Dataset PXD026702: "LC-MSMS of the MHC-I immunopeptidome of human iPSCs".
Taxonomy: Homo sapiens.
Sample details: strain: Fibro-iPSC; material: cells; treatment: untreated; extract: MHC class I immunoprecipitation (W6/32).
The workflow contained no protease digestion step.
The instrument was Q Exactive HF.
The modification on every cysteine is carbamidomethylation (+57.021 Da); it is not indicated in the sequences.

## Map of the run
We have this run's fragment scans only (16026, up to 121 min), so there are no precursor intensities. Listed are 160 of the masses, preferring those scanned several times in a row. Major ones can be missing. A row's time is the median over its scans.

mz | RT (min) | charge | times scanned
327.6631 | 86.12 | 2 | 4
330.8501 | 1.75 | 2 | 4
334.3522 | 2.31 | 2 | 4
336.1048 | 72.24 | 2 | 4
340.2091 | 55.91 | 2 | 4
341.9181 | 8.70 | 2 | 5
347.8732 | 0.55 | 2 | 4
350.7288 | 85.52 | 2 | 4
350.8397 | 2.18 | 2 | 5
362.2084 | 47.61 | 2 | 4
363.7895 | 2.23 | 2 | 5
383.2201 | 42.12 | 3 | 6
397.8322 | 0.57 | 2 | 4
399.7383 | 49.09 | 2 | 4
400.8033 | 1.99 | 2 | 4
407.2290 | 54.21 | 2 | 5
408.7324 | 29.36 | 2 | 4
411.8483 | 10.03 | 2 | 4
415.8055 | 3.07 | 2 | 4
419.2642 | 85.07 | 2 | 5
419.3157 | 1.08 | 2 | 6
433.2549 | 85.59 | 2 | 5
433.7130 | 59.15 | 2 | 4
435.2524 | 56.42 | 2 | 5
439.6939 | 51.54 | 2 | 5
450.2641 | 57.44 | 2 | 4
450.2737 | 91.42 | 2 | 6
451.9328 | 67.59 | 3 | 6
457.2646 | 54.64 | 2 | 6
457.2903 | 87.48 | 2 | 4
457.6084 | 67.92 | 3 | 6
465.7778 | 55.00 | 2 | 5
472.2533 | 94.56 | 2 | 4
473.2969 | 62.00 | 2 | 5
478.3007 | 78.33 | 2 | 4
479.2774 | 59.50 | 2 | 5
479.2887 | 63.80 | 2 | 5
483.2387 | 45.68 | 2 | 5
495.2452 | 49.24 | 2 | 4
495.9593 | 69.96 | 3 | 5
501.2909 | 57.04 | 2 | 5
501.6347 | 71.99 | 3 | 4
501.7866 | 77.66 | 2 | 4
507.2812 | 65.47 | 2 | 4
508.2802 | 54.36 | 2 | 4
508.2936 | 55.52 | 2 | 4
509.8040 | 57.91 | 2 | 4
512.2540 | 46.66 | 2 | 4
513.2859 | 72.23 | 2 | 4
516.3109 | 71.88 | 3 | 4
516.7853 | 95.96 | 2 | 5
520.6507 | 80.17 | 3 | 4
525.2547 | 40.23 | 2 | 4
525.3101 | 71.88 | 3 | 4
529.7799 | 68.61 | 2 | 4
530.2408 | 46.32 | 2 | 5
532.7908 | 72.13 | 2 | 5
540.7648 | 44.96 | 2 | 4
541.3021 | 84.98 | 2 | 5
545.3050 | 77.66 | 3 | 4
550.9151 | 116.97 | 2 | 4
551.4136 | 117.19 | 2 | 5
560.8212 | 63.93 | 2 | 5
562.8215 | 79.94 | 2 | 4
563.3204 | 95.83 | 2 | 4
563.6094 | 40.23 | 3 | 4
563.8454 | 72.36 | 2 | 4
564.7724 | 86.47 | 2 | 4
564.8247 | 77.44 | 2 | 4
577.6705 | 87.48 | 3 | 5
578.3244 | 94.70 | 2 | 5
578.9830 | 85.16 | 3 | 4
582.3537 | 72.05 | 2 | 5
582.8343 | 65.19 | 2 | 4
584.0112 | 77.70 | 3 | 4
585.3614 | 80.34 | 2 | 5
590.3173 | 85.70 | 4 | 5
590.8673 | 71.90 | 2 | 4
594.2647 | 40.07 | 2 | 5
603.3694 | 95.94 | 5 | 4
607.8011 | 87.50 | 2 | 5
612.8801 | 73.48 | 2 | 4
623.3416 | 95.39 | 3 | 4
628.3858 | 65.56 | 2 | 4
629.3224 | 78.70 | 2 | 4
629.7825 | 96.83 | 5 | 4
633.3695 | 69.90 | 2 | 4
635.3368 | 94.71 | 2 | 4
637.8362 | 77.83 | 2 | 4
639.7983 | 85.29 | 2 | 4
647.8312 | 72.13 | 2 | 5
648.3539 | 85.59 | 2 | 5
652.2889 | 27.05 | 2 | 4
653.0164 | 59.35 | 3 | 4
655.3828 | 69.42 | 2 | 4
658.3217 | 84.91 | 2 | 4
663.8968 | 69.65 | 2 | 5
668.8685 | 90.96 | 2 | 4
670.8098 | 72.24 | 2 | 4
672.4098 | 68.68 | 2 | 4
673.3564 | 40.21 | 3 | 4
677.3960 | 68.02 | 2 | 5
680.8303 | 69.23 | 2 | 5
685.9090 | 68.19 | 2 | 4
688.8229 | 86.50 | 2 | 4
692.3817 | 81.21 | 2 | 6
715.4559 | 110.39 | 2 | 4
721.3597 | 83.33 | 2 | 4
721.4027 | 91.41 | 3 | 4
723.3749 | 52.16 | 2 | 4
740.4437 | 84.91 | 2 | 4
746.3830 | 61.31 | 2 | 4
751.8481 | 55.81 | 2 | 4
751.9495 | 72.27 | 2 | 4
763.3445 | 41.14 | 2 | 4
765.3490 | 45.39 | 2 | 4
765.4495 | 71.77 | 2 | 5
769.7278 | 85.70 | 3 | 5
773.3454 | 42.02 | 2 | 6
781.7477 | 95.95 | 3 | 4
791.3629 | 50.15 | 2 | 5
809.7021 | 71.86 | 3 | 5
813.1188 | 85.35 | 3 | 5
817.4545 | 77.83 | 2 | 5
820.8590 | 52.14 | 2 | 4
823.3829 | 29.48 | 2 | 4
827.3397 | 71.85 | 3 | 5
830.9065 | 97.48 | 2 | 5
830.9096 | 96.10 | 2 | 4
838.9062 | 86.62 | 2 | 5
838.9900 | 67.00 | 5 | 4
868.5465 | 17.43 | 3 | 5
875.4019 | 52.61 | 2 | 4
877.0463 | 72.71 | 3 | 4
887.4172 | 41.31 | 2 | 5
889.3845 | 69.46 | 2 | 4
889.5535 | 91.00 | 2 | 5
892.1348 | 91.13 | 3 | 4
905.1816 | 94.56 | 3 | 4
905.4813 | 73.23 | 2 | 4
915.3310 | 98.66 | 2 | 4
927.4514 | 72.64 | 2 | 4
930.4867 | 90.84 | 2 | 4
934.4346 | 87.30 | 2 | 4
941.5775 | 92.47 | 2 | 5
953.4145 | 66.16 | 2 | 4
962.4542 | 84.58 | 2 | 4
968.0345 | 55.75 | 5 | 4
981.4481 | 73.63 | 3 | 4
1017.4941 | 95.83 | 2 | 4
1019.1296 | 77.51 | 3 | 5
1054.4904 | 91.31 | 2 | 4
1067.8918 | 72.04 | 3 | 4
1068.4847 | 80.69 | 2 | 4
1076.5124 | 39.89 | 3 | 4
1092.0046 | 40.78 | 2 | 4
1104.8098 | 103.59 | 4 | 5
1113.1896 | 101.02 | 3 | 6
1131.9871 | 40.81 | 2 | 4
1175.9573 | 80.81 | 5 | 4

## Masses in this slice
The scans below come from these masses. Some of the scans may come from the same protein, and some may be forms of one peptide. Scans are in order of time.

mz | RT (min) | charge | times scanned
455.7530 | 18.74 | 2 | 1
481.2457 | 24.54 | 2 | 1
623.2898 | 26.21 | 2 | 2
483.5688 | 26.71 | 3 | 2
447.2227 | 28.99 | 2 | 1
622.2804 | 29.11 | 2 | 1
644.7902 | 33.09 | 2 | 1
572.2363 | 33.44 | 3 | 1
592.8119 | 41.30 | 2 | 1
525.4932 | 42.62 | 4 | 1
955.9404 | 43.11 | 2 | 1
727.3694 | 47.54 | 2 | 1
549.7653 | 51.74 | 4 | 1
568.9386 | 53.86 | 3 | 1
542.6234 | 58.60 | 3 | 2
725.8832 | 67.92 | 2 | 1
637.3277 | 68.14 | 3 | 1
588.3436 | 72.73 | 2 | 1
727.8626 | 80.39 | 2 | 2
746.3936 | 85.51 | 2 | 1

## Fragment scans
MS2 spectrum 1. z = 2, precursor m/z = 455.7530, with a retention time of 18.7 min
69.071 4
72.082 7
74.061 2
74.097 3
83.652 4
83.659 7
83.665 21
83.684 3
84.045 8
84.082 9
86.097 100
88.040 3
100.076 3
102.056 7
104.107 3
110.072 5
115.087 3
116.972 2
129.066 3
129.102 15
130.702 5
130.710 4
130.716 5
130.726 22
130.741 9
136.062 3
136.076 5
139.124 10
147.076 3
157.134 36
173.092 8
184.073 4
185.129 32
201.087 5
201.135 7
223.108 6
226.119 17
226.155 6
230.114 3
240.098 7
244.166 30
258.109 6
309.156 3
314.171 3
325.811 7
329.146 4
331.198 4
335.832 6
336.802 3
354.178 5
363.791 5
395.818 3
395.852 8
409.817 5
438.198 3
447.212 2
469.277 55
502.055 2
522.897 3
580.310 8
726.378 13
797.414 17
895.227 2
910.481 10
Explained peaks: {"imm. E-H2O": 84.05, "imm. K-NH3": 84.08, "imm. L/I": 86.10, "imm. E": 102.06, "y1-H2O": 129.10, "a2": 157.13, "internal-AE-CO": 173.09, "b2": 185.13, "internal-AE": 201.09, "internal-QP": 226.12, "y2-H2O": 226.16, "internal-EQ-CO": 230.11, "internal-EQ-H2O": 240.10, "y2": 244.17, "internal-EQ": 258.11, "b3": 314.17, "internal-AEQ": 329.15, "internal-QPQ": 354.18, "y4": 469.28, "y5-NH3": 580.31, "y6": 726.38, "y7": 797.41}
Possible peptides:
* IAEQPQPK	0.98
Source protein: CDC42 small effector protein 2 (CDC42SE2, Q9NRR3)

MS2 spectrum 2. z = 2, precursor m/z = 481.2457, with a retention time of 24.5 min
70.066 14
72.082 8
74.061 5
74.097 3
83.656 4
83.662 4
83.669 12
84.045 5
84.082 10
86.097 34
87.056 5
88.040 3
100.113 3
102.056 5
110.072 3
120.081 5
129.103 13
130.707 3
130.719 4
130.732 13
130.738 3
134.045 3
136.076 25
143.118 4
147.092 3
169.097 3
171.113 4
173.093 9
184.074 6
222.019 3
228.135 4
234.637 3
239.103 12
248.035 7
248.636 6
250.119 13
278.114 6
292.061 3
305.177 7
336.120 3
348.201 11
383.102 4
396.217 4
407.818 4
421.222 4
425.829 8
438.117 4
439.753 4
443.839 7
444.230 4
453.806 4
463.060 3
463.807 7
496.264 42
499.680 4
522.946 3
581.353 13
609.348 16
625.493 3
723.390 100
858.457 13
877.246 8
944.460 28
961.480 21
Explained peaks: {"a1": 74.06, "imm. L/I": 86.10, "imm. N": 87.06, "imm. H": 110.07, "imm. Y": 136.08, "internal-IN": 228.14, "y2": 239.10, "b4 2+": 248.64, "internal-NY-CO": 250.12, "internal-NY": 278.11, "b5 2+": 305.18, "y3-NH3": 336.12, "b4": 496.26, "a5": 581.35, "b5": 609.35, "b6": 723.39}
Possible peptides:
* TRTHINYG	0.90
Source protein: Trifunctional enzyme subunit alpha, mitochondrial (HADHA, P40939)

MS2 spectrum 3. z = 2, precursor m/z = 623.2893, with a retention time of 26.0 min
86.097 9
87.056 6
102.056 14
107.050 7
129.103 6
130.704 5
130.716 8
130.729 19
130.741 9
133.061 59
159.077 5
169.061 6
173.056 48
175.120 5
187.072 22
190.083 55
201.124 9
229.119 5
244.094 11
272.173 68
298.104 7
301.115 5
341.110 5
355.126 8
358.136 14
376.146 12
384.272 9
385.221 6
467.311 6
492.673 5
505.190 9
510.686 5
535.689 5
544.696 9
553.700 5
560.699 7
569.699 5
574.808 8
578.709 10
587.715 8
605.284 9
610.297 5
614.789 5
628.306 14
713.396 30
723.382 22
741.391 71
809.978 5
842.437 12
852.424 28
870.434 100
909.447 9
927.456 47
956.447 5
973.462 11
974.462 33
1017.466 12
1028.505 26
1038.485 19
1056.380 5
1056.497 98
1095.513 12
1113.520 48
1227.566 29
Explained peaks: {"imm. L/I": 86.10, "imm. N": 87.06, "a1": 102.06, "y1": 133.06, "internal-EG-CO": 159.08, "internal-EG-H2O": 169.06, "y2-NH3": 173.06, "internal-EG": 187.07, "y2": 190.08, "a2": 201.12, "b2": 229.12, "internal-EGG": 244.09, "y3-H2O": 301.12, "y4-H2O": 358.14, "y4": 376.15, "b3": 385.22, "y5": 505.19, "b6-H2O": 610.30, "b6": 628.31, "a7": 713.40, "b7-H2O": 723.38, "b7": 741.39, "a8": 842.44, "b8-H2O": 852.42, "b8": 870.43, "b9-H2O": 909.45, "b9": 927.46, "y10": 1017.47, "a10": 1028.51, "b10-H2O": 1038.49, "b10": 1056.50, "b11-H2O": 1095.51, "b11": 1113.52}
Possible peptides:
* EVREGGIEGEGN	0.99
Source protein: DBIRD complex subunit ZNF326 (ZNF326, Q5BKZ1)

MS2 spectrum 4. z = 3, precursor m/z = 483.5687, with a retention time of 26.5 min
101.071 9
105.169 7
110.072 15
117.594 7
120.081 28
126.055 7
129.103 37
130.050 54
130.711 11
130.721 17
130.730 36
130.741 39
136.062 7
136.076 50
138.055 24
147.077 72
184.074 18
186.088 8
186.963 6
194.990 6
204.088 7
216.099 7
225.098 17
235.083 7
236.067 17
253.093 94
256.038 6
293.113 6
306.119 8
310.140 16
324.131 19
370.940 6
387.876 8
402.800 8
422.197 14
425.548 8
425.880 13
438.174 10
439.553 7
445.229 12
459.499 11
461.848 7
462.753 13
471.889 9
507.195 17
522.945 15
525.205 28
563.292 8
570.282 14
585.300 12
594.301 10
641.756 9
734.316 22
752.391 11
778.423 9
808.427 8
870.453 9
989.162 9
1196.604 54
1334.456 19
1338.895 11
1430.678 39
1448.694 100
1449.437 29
Explained peaks: {"imm. Q": 101.07, "imm. H": 110.07, "imm. F": 120.08, "y1-NH3": 130.05, "imm. Y": 136.08, "y1": 147.08, "internal-AN": 186.09, "a2": 225.10, "b2-H2O": 235.08, "b2": 253.09, "y2-NH3": 293.11, "b3-H2O": 306.12, "y2": 310.14, "b3": 324.13, "b4": 438.17, "y11 3+": 445.23, "y7 2+": 462.75, "b5-H2O": 507.20, "b5": 525.21, "y9 2+": 563.29, "b10 2+": 570.28, "y4": 585.30, "internal-PNKKFY": 778.42, "y10": 1196.60, "parent": 1448.69}
Possible peptides:
* DHANSPNKKFYQ	0.99
Source protein: Trifunctional enzyme subunit alpha, mitochondrial (HADHA, P40939)

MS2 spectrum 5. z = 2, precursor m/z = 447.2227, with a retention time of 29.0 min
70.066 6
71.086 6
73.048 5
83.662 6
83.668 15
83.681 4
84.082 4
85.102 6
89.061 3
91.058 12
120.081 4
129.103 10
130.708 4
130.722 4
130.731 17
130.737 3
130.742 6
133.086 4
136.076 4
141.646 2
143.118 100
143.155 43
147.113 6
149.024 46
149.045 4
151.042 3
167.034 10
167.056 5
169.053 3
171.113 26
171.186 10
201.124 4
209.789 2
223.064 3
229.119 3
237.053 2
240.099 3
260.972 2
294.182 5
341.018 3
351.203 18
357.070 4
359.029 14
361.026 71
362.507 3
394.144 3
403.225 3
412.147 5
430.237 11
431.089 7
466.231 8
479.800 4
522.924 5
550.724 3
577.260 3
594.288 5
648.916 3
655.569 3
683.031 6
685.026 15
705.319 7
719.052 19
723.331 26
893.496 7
Explained peaks: {"imm. K-NH3": 84.08, "imm. F": 120.08, "y1-H2O": 129.10, "a2": 143.12, "y1": 147.11, "b2": 171.11, "y2": 294.18, "y3": 351.20, "y4": 466.23, "y5-NH3": 577.26, "y5": 594.29, "y6-H2O": 705.32, "y6": 723.33}
Possible peptides:
* AVEQDGFK	0.99
Source protein: Nidogen-1 (NID1, P14543)

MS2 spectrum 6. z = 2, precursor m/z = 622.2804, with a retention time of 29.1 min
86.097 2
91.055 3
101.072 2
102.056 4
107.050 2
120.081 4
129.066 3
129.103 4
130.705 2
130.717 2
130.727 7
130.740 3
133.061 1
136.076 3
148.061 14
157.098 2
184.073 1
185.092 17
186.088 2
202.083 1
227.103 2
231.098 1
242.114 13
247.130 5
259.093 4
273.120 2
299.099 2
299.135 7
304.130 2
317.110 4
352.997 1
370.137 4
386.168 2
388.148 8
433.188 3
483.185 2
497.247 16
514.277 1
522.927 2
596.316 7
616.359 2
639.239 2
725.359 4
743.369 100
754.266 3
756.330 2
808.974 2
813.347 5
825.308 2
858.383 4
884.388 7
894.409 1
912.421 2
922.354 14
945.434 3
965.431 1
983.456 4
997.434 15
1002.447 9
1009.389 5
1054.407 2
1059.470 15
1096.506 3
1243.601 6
Explained peaks: {"internal-AG-CO": 101.07, "imm. E": 102.06, "internal-AG": 129.07, "y1": 148.06, "a2": 157.10, "internal-GGS-H2O": 184.07, "b2": 185.09, "internal-AGG": 186.09, "internal-GGS": 202.08, "b3": 242.11, "y2": 247.13, "internal-AGGS": 273.12, "b4": 299.14, "internal-GGSD": 317.11, "b5": 386.17, "b6-H2O": 483.19, "internal-PRAGD": 497.25, "internal-PRAGDV": 596.32, "y7-H2O": 725.36, "y7": 743.37, "y9": 945.43, "b11": 997.43, "y10": 1002.45, "y11": 1059.47, "b12": 1096.51}
Possible peptides:
* [+42.0106]-AAGGSDPRAGDVE	0.99
Source protein: DNA-directed RNA polymerase II subunit RPB4 (POLR2D, O15514)

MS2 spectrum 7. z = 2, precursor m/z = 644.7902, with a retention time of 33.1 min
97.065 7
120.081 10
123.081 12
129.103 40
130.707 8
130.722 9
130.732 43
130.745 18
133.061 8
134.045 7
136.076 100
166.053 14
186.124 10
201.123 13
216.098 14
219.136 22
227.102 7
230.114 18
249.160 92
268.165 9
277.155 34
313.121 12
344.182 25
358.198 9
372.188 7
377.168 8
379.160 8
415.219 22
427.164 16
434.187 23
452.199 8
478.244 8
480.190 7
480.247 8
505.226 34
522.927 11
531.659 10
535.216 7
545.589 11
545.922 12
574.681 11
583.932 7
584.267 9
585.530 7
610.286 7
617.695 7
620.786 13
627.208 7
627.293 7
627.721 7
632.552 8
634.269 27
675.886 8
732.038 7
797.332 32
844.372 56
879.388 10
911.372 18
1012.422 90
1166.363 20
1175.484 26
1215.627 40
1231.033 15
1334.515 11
Explained peaks: {"y1": 134.05, "imm. Y": 136.08, "internal-GK": 186.12, "internal-TN": 216.10, "a2": 249.16, "b2": 277.16, "internal-AGKD": 372.19, "y3": 377.17, "internal-YTN": 379.16, "y4": 434.19, "y5": 505.23, "y6": 634.27, "y7": 797.33, "y8": 911.37, "y9": 1012.42, "y10": 1175.48}
Possible peptides:
* IYTNYEAGKDD	0.99
Source protein: Glutathione S-transferase P (GSTP1, P09211)

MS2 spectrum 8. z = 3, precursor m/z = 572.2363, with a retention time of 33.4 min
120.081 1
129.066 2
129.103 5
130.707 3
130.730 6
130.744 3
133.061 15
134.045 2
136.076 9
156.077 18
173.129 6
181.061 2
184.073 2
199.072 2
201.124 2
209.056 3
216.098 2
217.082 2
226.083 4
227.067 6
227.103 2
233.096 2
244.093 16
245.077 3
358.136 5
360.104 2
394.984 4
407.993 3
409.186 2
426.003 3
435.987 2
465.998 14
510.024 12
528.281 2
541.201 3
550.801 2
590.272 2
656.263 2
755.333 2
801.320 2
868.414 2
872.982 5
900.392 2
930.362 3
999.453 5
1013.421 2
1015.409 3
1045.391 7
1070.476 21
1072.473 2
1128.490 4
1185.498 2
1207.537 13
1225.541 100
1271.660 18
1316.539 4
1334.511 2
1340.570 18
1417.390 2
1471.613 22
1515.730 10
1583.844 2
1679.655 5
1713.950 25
Explained peaks: {"y1": 156.08, "internal-IS-CO": 173.13, "internal-IS": 201.12, "a2": 216.10, "b2-H2O": 226.08, "b2-NH3": 227.07, "internal-PE": 227.10, "b2": 244.09, "y3": 358.14, "internal-PEQDRE": 755.33, "y8": 999.45, "y9": 1128.49, "y10-H2O": 1207.54, "y10": 1225.54, "y11": 1340.57, "y12": 1471.61}
Possible peptides:
* DQMDPEQDREISDH	0.99
Source protein: DNA replication licensing factor MCM3 (MCM3, P25205)

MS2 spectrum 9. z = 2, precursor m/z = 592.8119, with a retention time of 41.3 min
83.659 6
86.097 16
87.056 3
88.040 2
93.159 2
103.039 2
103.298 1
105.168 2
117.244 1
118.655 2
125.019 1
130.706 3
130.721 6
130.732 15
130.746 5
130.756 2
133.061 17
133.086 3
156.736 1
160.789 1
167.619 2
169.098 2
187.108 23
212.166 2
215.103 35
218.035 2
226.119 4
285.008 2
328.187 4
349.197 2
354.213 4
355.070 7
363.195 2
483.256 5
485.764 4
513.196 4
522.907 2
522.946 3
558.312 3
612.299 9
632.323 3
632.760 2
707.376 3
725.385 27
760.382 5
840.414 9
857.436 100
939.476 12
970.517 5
Explained peaks: {"imm. L/I": 86.10, "imm. N": 87.06, "a1": 88.04, "y1": 133.06, "a2": 187.11, "b2": 215.10, "internal-PQ": 226.12, "b3": 328.19, "internal-PQK": 354.21, "internal-PQKE": 483.26, "y8 2+": 485.76, "internal-PQKEE": 612.30, "y5": 632.32, "internal-PQKEEI": 725.39, "y6": 760.38, "y7-NH3": 840.41, "y7": 857.44, "b8": 939.48, "y8": 970.52}
Possible peptides:
* DVLPQKEEIN	0.99
Source protein: LINE-1 type transposase domain-containing protein 1 (L1TD1, Q5T7N2)

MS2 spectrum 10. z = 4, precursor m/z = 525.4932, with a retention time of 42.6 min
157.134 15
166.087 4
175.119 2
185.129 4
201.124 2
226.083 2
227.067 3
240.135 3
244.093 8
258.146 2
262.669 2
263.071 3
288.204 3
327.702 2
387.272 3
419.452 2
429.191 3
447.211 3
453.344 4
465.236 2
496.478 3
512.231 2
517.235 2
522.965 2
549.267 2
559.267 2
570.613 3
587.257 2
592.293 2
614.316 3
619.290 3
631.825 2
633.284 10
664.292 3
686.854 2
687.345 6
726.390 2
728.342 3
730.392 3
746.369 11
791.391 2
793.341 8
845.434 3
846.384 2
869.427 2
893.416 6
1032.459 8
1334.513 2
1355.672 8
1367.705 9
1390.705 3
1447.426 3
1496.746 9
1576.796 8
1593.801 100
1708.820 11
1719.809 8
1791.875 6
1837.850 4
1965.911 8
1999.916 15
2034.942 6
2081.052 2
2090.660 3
Explained peaks: {"y1": 175.12, "internal-IS": 201.12, "b2-H2O": 226.08, "b2-NH3": 227.07, "b2": 244.09, "y4 2+": 262.67, "internal-M[+15.9949]D": 263.07, "y2": 288.20, "y3": 387.27, "y15 3+": 619.29, "y6": 726.39, "y11": 1367.71, "y12": 1496.75, "y13": 1593.80, "y14": 1708.82, "y15-CH4SO": 1791.88, "y15-H2O": 1837.85, "y16-H2O": 1965.91}
Possible peptides:
* DQM[+15.9949]DPEQDREISDHVLR	0.99
Source protein: DNA replication licensing factor MCM3 (MCM3, P25205)

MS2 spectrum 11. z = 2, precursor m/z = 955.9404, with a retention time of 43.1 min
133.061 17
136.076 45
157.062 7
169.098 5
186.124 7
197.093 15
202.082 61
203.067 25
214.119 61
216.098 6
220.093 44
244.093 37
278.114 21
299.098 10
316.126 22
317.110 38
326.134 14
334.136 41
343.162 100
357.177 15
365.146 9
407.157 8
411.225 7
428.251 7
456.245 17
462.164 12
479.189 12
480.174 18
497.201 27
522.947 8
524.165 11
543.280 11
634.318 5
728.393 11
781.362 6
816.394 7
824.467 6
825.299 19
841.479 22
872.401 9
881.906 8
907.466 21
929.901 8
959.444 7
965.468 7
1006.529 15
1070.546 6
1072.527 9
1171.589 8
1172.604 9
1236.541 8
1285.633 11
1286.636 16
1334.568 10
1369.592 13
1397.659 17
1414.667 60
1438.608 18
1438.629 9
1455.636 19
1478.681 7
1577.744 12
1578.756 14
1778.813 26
Explained peaks: {"y1": 133.06, "imm. Y": 136.08, "a2": 186.12, "b2-NH3": 197.09, "y2-H2O": 202.08, "y2-NH3": 203.07, "b2": 214.12, "internal-NT": 216.10, "y2": 220.09, "internal-NE": 244.09, "internal-YN": 278.11, "y3-H2O": 316.13, "y3-NH3": 317.11, "b3-NH3": 326.13, "y3": 334.14, "b3": 343.16, "internal-NEL": 357.18, "internal-YNS": 365.15, "internal-NEY": 407.16, "a4": 428.25, "b4": 456.25, "y4-H2O": 479.19, "y4-NH3": 480.17, "y4": 497.20, "b5": 543.28, "b12-H2O 2+": 634.32, "b7": 728.39, "b8": 841.48, "b10": 1070.55, "b11": 1171.59, "b12": 1285.63, "b12 isotope": 1286.64, "b13-NH3": 1397.66, "b13": 1414.67, "y13-NH3": 1438.61, "y13": 1455.64, "b14": 1577.74, "b14 isotope": 1578.76, "b16": 1778.81}
Possible peptides:
* VNELSGKLDNTNEYNSN	0.99
Source protein: LINE-1 type transposase domain-containing protein 1 (L1TD1, Q5T7N2)

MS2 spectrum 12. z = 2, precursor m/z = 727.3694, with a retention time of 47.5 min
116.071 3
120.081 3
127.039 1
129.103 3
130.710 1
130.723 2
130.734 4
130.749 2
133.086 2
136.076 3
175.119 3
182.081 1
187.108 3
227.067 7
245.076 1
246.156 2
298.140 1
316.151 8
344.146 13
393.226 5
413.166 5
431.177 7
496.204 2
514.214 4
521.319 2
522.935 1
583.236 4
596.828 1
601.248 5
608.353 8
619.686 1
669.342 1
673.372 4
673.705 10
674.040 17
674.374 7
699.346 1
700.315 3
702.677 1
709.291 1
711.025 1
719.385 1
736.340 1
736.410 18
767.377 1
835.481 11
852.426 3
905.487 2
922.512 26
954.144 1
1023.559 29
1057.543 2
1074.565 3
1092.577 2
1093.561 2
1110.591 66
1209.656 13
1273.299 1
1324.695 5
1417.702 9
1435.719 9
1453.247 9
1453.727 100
Explained peaks: {"imm. F": 120.08, "y1": 175.12, "internal-VS": 187.11, "b2-H2O": 227.07, "b2": 245.08, "y2": 246.16, "a3": 316.15, "b3": 344.15, "y3": 393.23, "b4-H2O": 413.17, "b4": 431.18, "b5-H2O": 514.21, "y4": 521.32, "b6-H2O": 601.25, "y5": 608.35, "b7-H2O": 700.32, "y6-NH3": 719.39, "y6": 736.41, "y7": 835.48, "y8-NH3": 905.49, "y8": 922.51, "y9": 1023.56, "y10-H2O": 1092.58, "y10-NH3": 1093.56, "y10": 1110.59, "y11": 1209.66, "y12": 1324.70, "parent": 1453.73}
Possible peptides:
* [+42.0106]-SDVSTSVQSKFAR	0.99
Source protein: LINE-1 type transposase domain-containing protein 1 (L1TD1, Q5T7N2)

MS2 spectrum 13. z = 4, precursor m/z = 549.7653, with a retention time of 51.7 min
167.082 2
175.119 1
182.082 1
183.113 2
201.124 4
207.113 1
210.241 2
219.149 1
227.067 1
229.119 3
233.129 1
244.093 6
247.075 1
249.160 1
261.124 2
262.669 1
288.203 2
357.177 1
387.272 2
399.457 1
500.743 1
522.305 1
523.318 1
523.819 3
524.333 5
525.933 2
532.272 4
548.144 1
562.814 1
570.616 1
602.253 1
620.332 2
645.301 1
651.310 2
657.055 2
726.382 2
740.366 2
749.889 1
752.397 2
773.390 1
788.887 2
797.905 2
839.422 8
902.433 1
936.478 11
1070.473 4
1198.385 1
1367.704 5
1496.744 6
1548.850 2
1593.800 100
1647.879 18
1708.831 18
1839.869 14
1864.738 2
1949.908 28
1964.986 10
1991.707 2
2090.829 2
Relative to scan 10, the neutral mass is about 97.09 Da heavier. Shared peaks include that scan's y1, y2, y3, y4 2+, y11, y12, y13 and y14.
Explained peaks: {"y1": 175.12, "a2": 201.12, "b2": 229.12, "internal-DQ": 244.09, "internal-MD": 247.08, "y4 2+": 262.67, "y2": 288.20, "b3": 357.18, "y3": 387.27, "y4": 524.33, "y9 2+": 562.81, "y10 2+": 620.33, "y12-NH3 2+": 740.37, "y13-NH3 2+": 788.89, "y11": 1367.70, "y12": 1496.74, "y13": 1593.80, "y14": 1708.83, "y15": 1839.87, "y16-H2O": 1949.91}
Possible peptides:
* LDQMDPEQDREISDHVLR	0.99
Source protein: DNA replication licensing factor MCM3 (MCM3, P25205)

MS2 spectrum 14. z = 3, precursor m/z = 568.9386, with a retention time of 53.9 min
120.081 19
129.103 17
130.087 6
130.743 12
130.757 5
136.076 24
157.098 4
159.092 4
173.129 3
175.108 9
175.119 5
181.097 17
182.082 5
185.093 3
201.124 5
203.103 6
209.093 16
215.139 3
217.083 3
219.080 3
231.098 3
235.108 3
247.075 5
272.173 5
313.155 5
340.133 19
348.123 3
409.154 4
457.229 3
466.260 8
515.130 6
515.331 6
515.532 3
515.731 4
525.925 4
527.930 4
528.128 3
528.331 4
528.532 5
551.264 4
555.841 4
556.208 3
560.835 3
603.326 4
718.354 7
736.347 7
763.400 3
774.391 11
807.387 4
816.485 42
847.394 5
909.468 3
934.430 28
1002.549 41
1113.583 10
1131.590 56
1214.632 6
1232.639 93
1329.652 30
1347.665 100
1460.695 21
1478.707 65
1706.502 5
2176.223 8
Explained peaks: {"imm. F": 120.08, "y1": 175.12, "internal-TE-CO": 203.10, "b2-H2O": 209.09, "internal-DT": 217.08, "internal-MD-CO": 219.08, "internal-TE": 231.10, "internal-MD": 247.08, "y2": 272.17, "b3-H2O": 340.13, "internal-MDT": 348.12, "y7 2+": 466.26, "y13 3+": 525.93, "b5-H2O": 556.21, "y6": 816.49, "y8": 1002.55, "y9-H2O": 1113.58, "y9": 1131.59, "y10-H2O": 1214.63, "y10": 1232.64, "y11-H2O": 1329.65, "y11": 1347.67, "y12-H2O": 1460.70, "y12": 1478.71}
Possible peptides:
* EPMDTEADLQFRPR	0.99
Source protein: 26S proteasome non-ATPase regulatory subunit 3 (PSMD3, O43242)

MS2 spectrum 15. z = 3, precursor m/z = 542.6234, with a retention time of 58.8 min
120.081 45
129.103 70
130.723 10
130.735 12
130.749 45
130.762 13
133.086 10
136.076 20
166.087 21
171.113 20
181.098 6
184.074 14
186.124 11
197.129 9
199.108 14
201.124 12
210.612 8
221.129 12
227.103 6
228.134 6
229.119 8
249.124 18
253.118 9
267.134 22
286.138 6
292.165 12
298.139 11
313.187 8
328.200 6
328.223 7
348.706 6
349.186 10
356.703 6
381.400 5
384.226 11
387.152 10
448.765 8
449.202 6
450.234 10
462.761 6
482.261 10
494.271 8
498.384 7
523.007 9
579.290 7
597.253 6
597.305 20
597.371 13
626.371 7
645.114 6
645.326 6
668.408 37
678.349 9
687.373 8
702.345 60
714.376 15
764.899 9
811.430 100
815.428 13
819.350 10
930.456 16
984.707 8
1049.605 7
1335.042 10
Explained peaks: {"imm. F": 120.08, "imm. Y": 136.08, "a2": 171.11, "b2-H2O": 181.10, "internal-GK": 186.12, "b2": 199.11, "internal-DI-CO": 201.12, "internal-TF-CO": 221.13, "a3": 228.13, "internal-DI": 229.12, "internal-TF": 249.12, "y2": 253.12, "internal-DIG": 286.14, "internal-YK": 292.17, "b6 2+": 313.19, "b7 2+": 348.71, "internal-GYK": 349.19, "b4": 384.23, "internal-DIGY": 449.20, "internal-GYKT": 450.23, "b9 2+": 462.76, "y4": 482.26, "b5-H2O": 494.27, "y5": 645.33, "b13 2+": 687.37, "y6": 702.35, "y13 2+": 714.38, "y14 2+": 764.90, "b8": 811.43, "y7": 815.43, "y8": 930.46}
Possible peptides:
* PTGKQLADIGYKTFS	0.99
Source protein: Cytochrome c oxidase assembly protein COX14 (COX14, Q96I36)

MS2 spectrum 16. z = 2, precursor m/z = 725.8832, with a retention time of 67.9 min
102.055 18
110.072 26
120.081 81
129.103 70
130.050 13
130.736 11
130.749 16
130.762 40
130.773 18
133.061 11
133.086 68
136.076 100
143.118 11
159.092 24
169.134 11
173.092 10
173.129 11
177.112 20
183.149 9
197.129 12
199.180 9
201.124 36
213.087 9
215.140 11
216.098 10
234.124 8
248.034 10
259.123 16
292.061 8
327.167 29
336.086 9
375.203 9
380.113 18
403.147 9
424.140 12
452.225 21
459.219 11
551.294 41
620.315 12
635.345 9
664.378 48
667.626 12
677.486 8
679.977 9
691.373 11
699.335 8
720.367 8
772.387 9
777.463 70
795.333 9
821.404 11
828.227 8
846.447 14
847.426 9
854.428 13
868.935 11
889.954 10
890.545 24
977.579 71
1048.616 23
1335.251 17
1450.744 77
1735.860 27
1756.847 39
Explained peaks: {"imm. Y": 136.08, "b2": 173.09, "b4": 403.15, "y3": 452.23, "y4": 551.29, "b12 2+": 635.35, "y5": 664.38, "y6": 777.46, "y7": 890.55, "y8": 977.58, "y9": 1048.62}
Possible peptides:
* ATDDASLLIVNRY	0.99
Source protein: E3 ubiquitin-protein ligase BRE1A (RNF20, Q5VTR2)

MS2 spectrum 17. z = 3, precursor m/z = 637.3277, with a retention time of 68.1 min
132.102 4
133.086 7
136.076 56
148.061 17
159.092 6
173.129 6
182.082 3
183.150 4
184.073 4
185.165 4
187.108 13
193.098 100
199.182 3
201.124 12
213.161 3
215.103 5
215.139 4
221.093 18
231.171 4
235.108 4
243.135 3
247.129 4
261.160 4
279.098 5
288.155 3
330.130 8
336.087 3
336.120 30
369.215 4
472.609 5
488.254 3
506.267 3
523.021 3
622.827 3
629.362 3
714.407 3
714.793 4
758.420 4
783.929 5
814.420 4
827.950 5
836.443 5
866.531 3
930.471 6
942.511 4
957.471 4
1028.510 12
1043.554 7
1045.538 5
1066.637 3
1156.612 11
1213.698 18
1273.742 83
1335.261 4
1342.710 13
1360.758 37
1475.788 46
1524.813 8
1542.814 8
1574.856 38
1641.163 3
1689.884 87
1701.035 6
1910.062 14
Explained peaks: {"imm. Y": 136.08, "y1": 148.06, "internal-VT-CO": 173.13, "internal-SV": 187.11, "a2": 193.10, "internal-VT": 201.12, "internal-DV": 215.10, "b2": 221.09, "y2": 247.13, "internal-YD": 279.10, "internal-SVT": 288.16, "internal-DVD": 330.13, "b3": 336.12, "y15-H2O 2+": 836.44, "y11": 1213.70, "y12": 1360.76, "y13": 1475.79, "y14": 1574.86, "y15": 1689.88}
Possible peptides:
* GYDVDFPRNLAKSVTVE	0.90
Source protein: Glutamine--fructose-6-phosphate aminotransferase [isomerizing] 2 (GFPT2, O94808) (or a close relative)

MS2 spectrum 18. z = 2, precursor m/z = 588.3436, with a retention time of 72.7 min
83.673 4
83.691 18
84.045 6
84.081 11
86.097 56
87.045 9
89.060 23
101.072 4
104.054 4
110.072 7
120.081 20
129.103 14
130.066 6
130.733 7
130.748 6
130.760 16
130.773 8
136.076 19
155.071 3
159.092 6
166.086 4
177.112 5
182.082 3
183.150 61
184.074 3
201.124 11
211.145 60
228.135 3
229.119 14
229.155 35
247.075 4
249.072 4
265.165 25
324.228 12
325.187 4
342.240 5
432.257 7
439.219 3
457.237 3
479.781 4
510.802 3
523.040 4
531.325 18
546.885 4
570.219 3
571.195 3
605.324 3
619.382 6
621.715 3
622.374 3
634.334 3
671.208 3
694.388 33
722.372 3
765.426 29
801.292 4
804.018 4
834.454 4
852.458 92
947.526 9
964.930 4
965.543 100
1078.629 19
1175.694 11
Explained peaks: {"imm. L/I": 86.10, "imm. Y": 136.08, "a2": 183.15, "y2-H2O": 201.12, "b2": 211.15, "b3": 324.23, "y4": 432.26, "y5": 531.33, "y6": 694.39, "y7": 765.43, "y8-H2O": 834.45, "y8": 852.46, "y9-H2O": 947.53, "y9": 965.54, "y10": 1078.63}
Possible peptides:
* PLLSAYVGRLS	0.99
Source protein: Glutathione S-transferase P (GSTP1, P09211)

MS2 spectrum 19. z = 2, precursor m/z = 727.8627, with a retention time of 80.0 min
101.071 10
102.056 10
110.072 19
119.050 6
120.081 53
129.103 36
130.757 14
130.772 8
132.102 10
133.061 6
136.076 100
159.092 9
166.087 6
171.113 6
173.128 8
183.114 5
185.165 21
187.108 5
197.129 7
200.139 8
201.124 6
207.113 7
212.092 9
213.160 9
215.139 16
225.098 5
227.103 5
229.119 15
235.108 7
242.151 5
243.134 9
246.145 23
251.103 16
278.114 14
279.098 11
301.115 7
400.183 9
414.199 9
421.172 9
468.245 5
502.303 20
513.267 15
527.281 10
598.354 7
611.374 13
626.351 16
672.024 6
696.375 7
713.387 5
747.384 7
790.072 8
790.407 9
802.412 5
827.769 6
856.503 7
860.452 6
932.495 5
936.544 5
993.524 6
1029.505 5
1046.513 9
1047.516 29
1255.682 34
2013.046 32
Explained peaks: {"imm. Q": 101.07, "imm. F": 120.08, "y1": 132.10, "imm. Y": 136.08, "a2": 185.17, "b2": 213.16, "y2-NH3": 229.12, "y2": 246.15, "internal-GDQ": 301.12, "internal-VGDQ": 400.18, "internal-GDQI": 414.20, "internal-SFAD": 421.17, "b5": 513.27, "a6": 598.35, "b6": 626.35, "b7": 713.39, "b8": 860.45, "b10": 1046.51}
Possible peptides:
* IVGDQISFADYNL	0.99
Source protein: Glutathione S-transferase P (GSTP1, P09211)

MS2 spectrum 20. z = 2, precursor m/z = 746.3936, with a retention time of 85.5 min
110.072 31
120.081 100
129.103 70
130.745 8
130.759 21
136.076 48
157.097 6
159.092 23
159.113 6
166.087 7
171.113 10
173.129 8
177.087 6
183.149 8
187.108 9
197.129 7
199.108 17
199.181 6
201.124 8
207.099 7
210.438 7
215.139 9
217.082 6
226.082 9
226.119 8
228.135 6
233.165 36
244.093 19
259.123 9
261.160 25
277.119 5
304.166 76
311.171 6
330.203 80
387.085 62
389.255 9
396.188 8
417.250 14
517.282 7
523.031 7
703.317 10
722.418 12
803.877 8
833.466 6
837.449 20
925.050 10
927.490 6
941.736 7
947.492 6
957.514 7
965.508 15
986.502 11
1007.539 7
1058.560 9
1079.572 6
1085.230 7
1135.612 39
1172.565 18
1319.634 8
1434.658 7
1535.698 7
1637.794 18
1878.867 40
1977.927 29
Explained peaks: {"imm. F": 120.08, "y1": 166.09, "b2-H2O": 226.08, "b2": 244.09, "b4-H2O": 396.19, "y6": 722.42, "y7": 837.45, "y8-H2O": 947.49, "y8": 965.51, "y10": 1135.61}
Possible peptides:
* ENIGLQDSLLSRF	0.99
Source protein: DNA replication licensing factor MCM3 (MCM3, P25205)

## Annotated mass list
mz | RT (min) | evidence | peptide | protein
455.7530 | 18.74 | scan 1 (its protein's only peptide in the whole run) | IAEQPQPK | CDC42SE2 (rests on one peptide)
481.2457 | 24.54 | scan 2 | TRTHINYG | HADHA
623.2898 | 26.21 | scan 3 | EVREGGIEGEGN | ZNF326
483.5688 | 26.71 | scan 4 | DHANSPNKKFYQ | HADHA
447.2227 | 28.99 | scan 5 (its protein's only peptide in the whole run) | AVEQDGFK | NID1 (rests on one peptide)
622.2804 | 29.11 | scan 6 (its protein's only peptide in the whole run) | [+42.0106]-AAGGSDPRAGDVE | POLR2D (rests on one peptide)
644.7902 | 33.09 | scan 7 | IYTNYEAGKDD | GSTP1
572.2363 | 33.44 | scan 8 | DQMDPEQDREISDH | MCM3
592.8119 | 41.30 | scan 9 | DVLPQKEEIN | L1TD1
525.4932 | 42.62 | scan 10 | DQM[+15.9949]DPEQDREISDHVLR | MCM3
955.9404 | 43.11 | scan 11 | VNELSGKLDNTNEYNSN | L1TD1
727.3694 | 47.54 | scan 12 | [+42.0106]-SDVSTSVQSKFAR | L1TD1
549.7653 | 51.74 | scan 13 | LDQMDPEQDREISDHVLR | MCM3
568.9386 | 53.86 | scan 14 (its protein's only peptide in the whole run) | EPMDTEADLQFRPR | PSMD3 (rests on one peptide)
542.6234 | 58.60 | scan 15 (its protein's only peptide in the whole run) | PTGKQLADIGYKTFS | COX14 (rests on one peptide)
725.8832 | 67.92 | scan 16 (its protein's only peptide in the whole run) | ATDDASLLIVNRY | RNF20 (rests on one peptide)
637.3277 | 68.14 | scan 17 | GYDVDFPRNLAKSVTVE | GFPT2 (or a close relative)
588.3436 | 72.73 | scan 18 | PLLSAYVGRLS | GSTP1
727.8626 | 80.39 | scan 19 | IVGDQISFADYNL | GSTP1
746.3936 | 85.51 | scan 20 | ENIGLQDSLLSRF | MCM3

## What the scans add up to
- Scans 2 and 4: 2 peptides of Trifunctional enzyme subunit alpha, mitochondrial (HADHA, P40939). These scans cover residues 37-44 and 752-763 of its 763 residues.
- Scans 7, 18 and 19: 3 peptides of Glutathione S-transferase P (GSTP1, P09211). These scans cover residues 108-118, 144-156 and 175-185 of its 210 residues.
- Scans 8, 10, 13 and 20: 4 peptides of DNA replication licensing factor MCM3 (MCM3, P25205). These scans cover residues 467-479 and 486-503 of its 808 residues.
- Scans 9, 11 and 12: 3 peptides of LINE-1 type transposase domain-containing protein 1 (L1TD1, Q5T7N2). These scans cover residues 2-14, 139-155 and 315-324 of its 865 residues.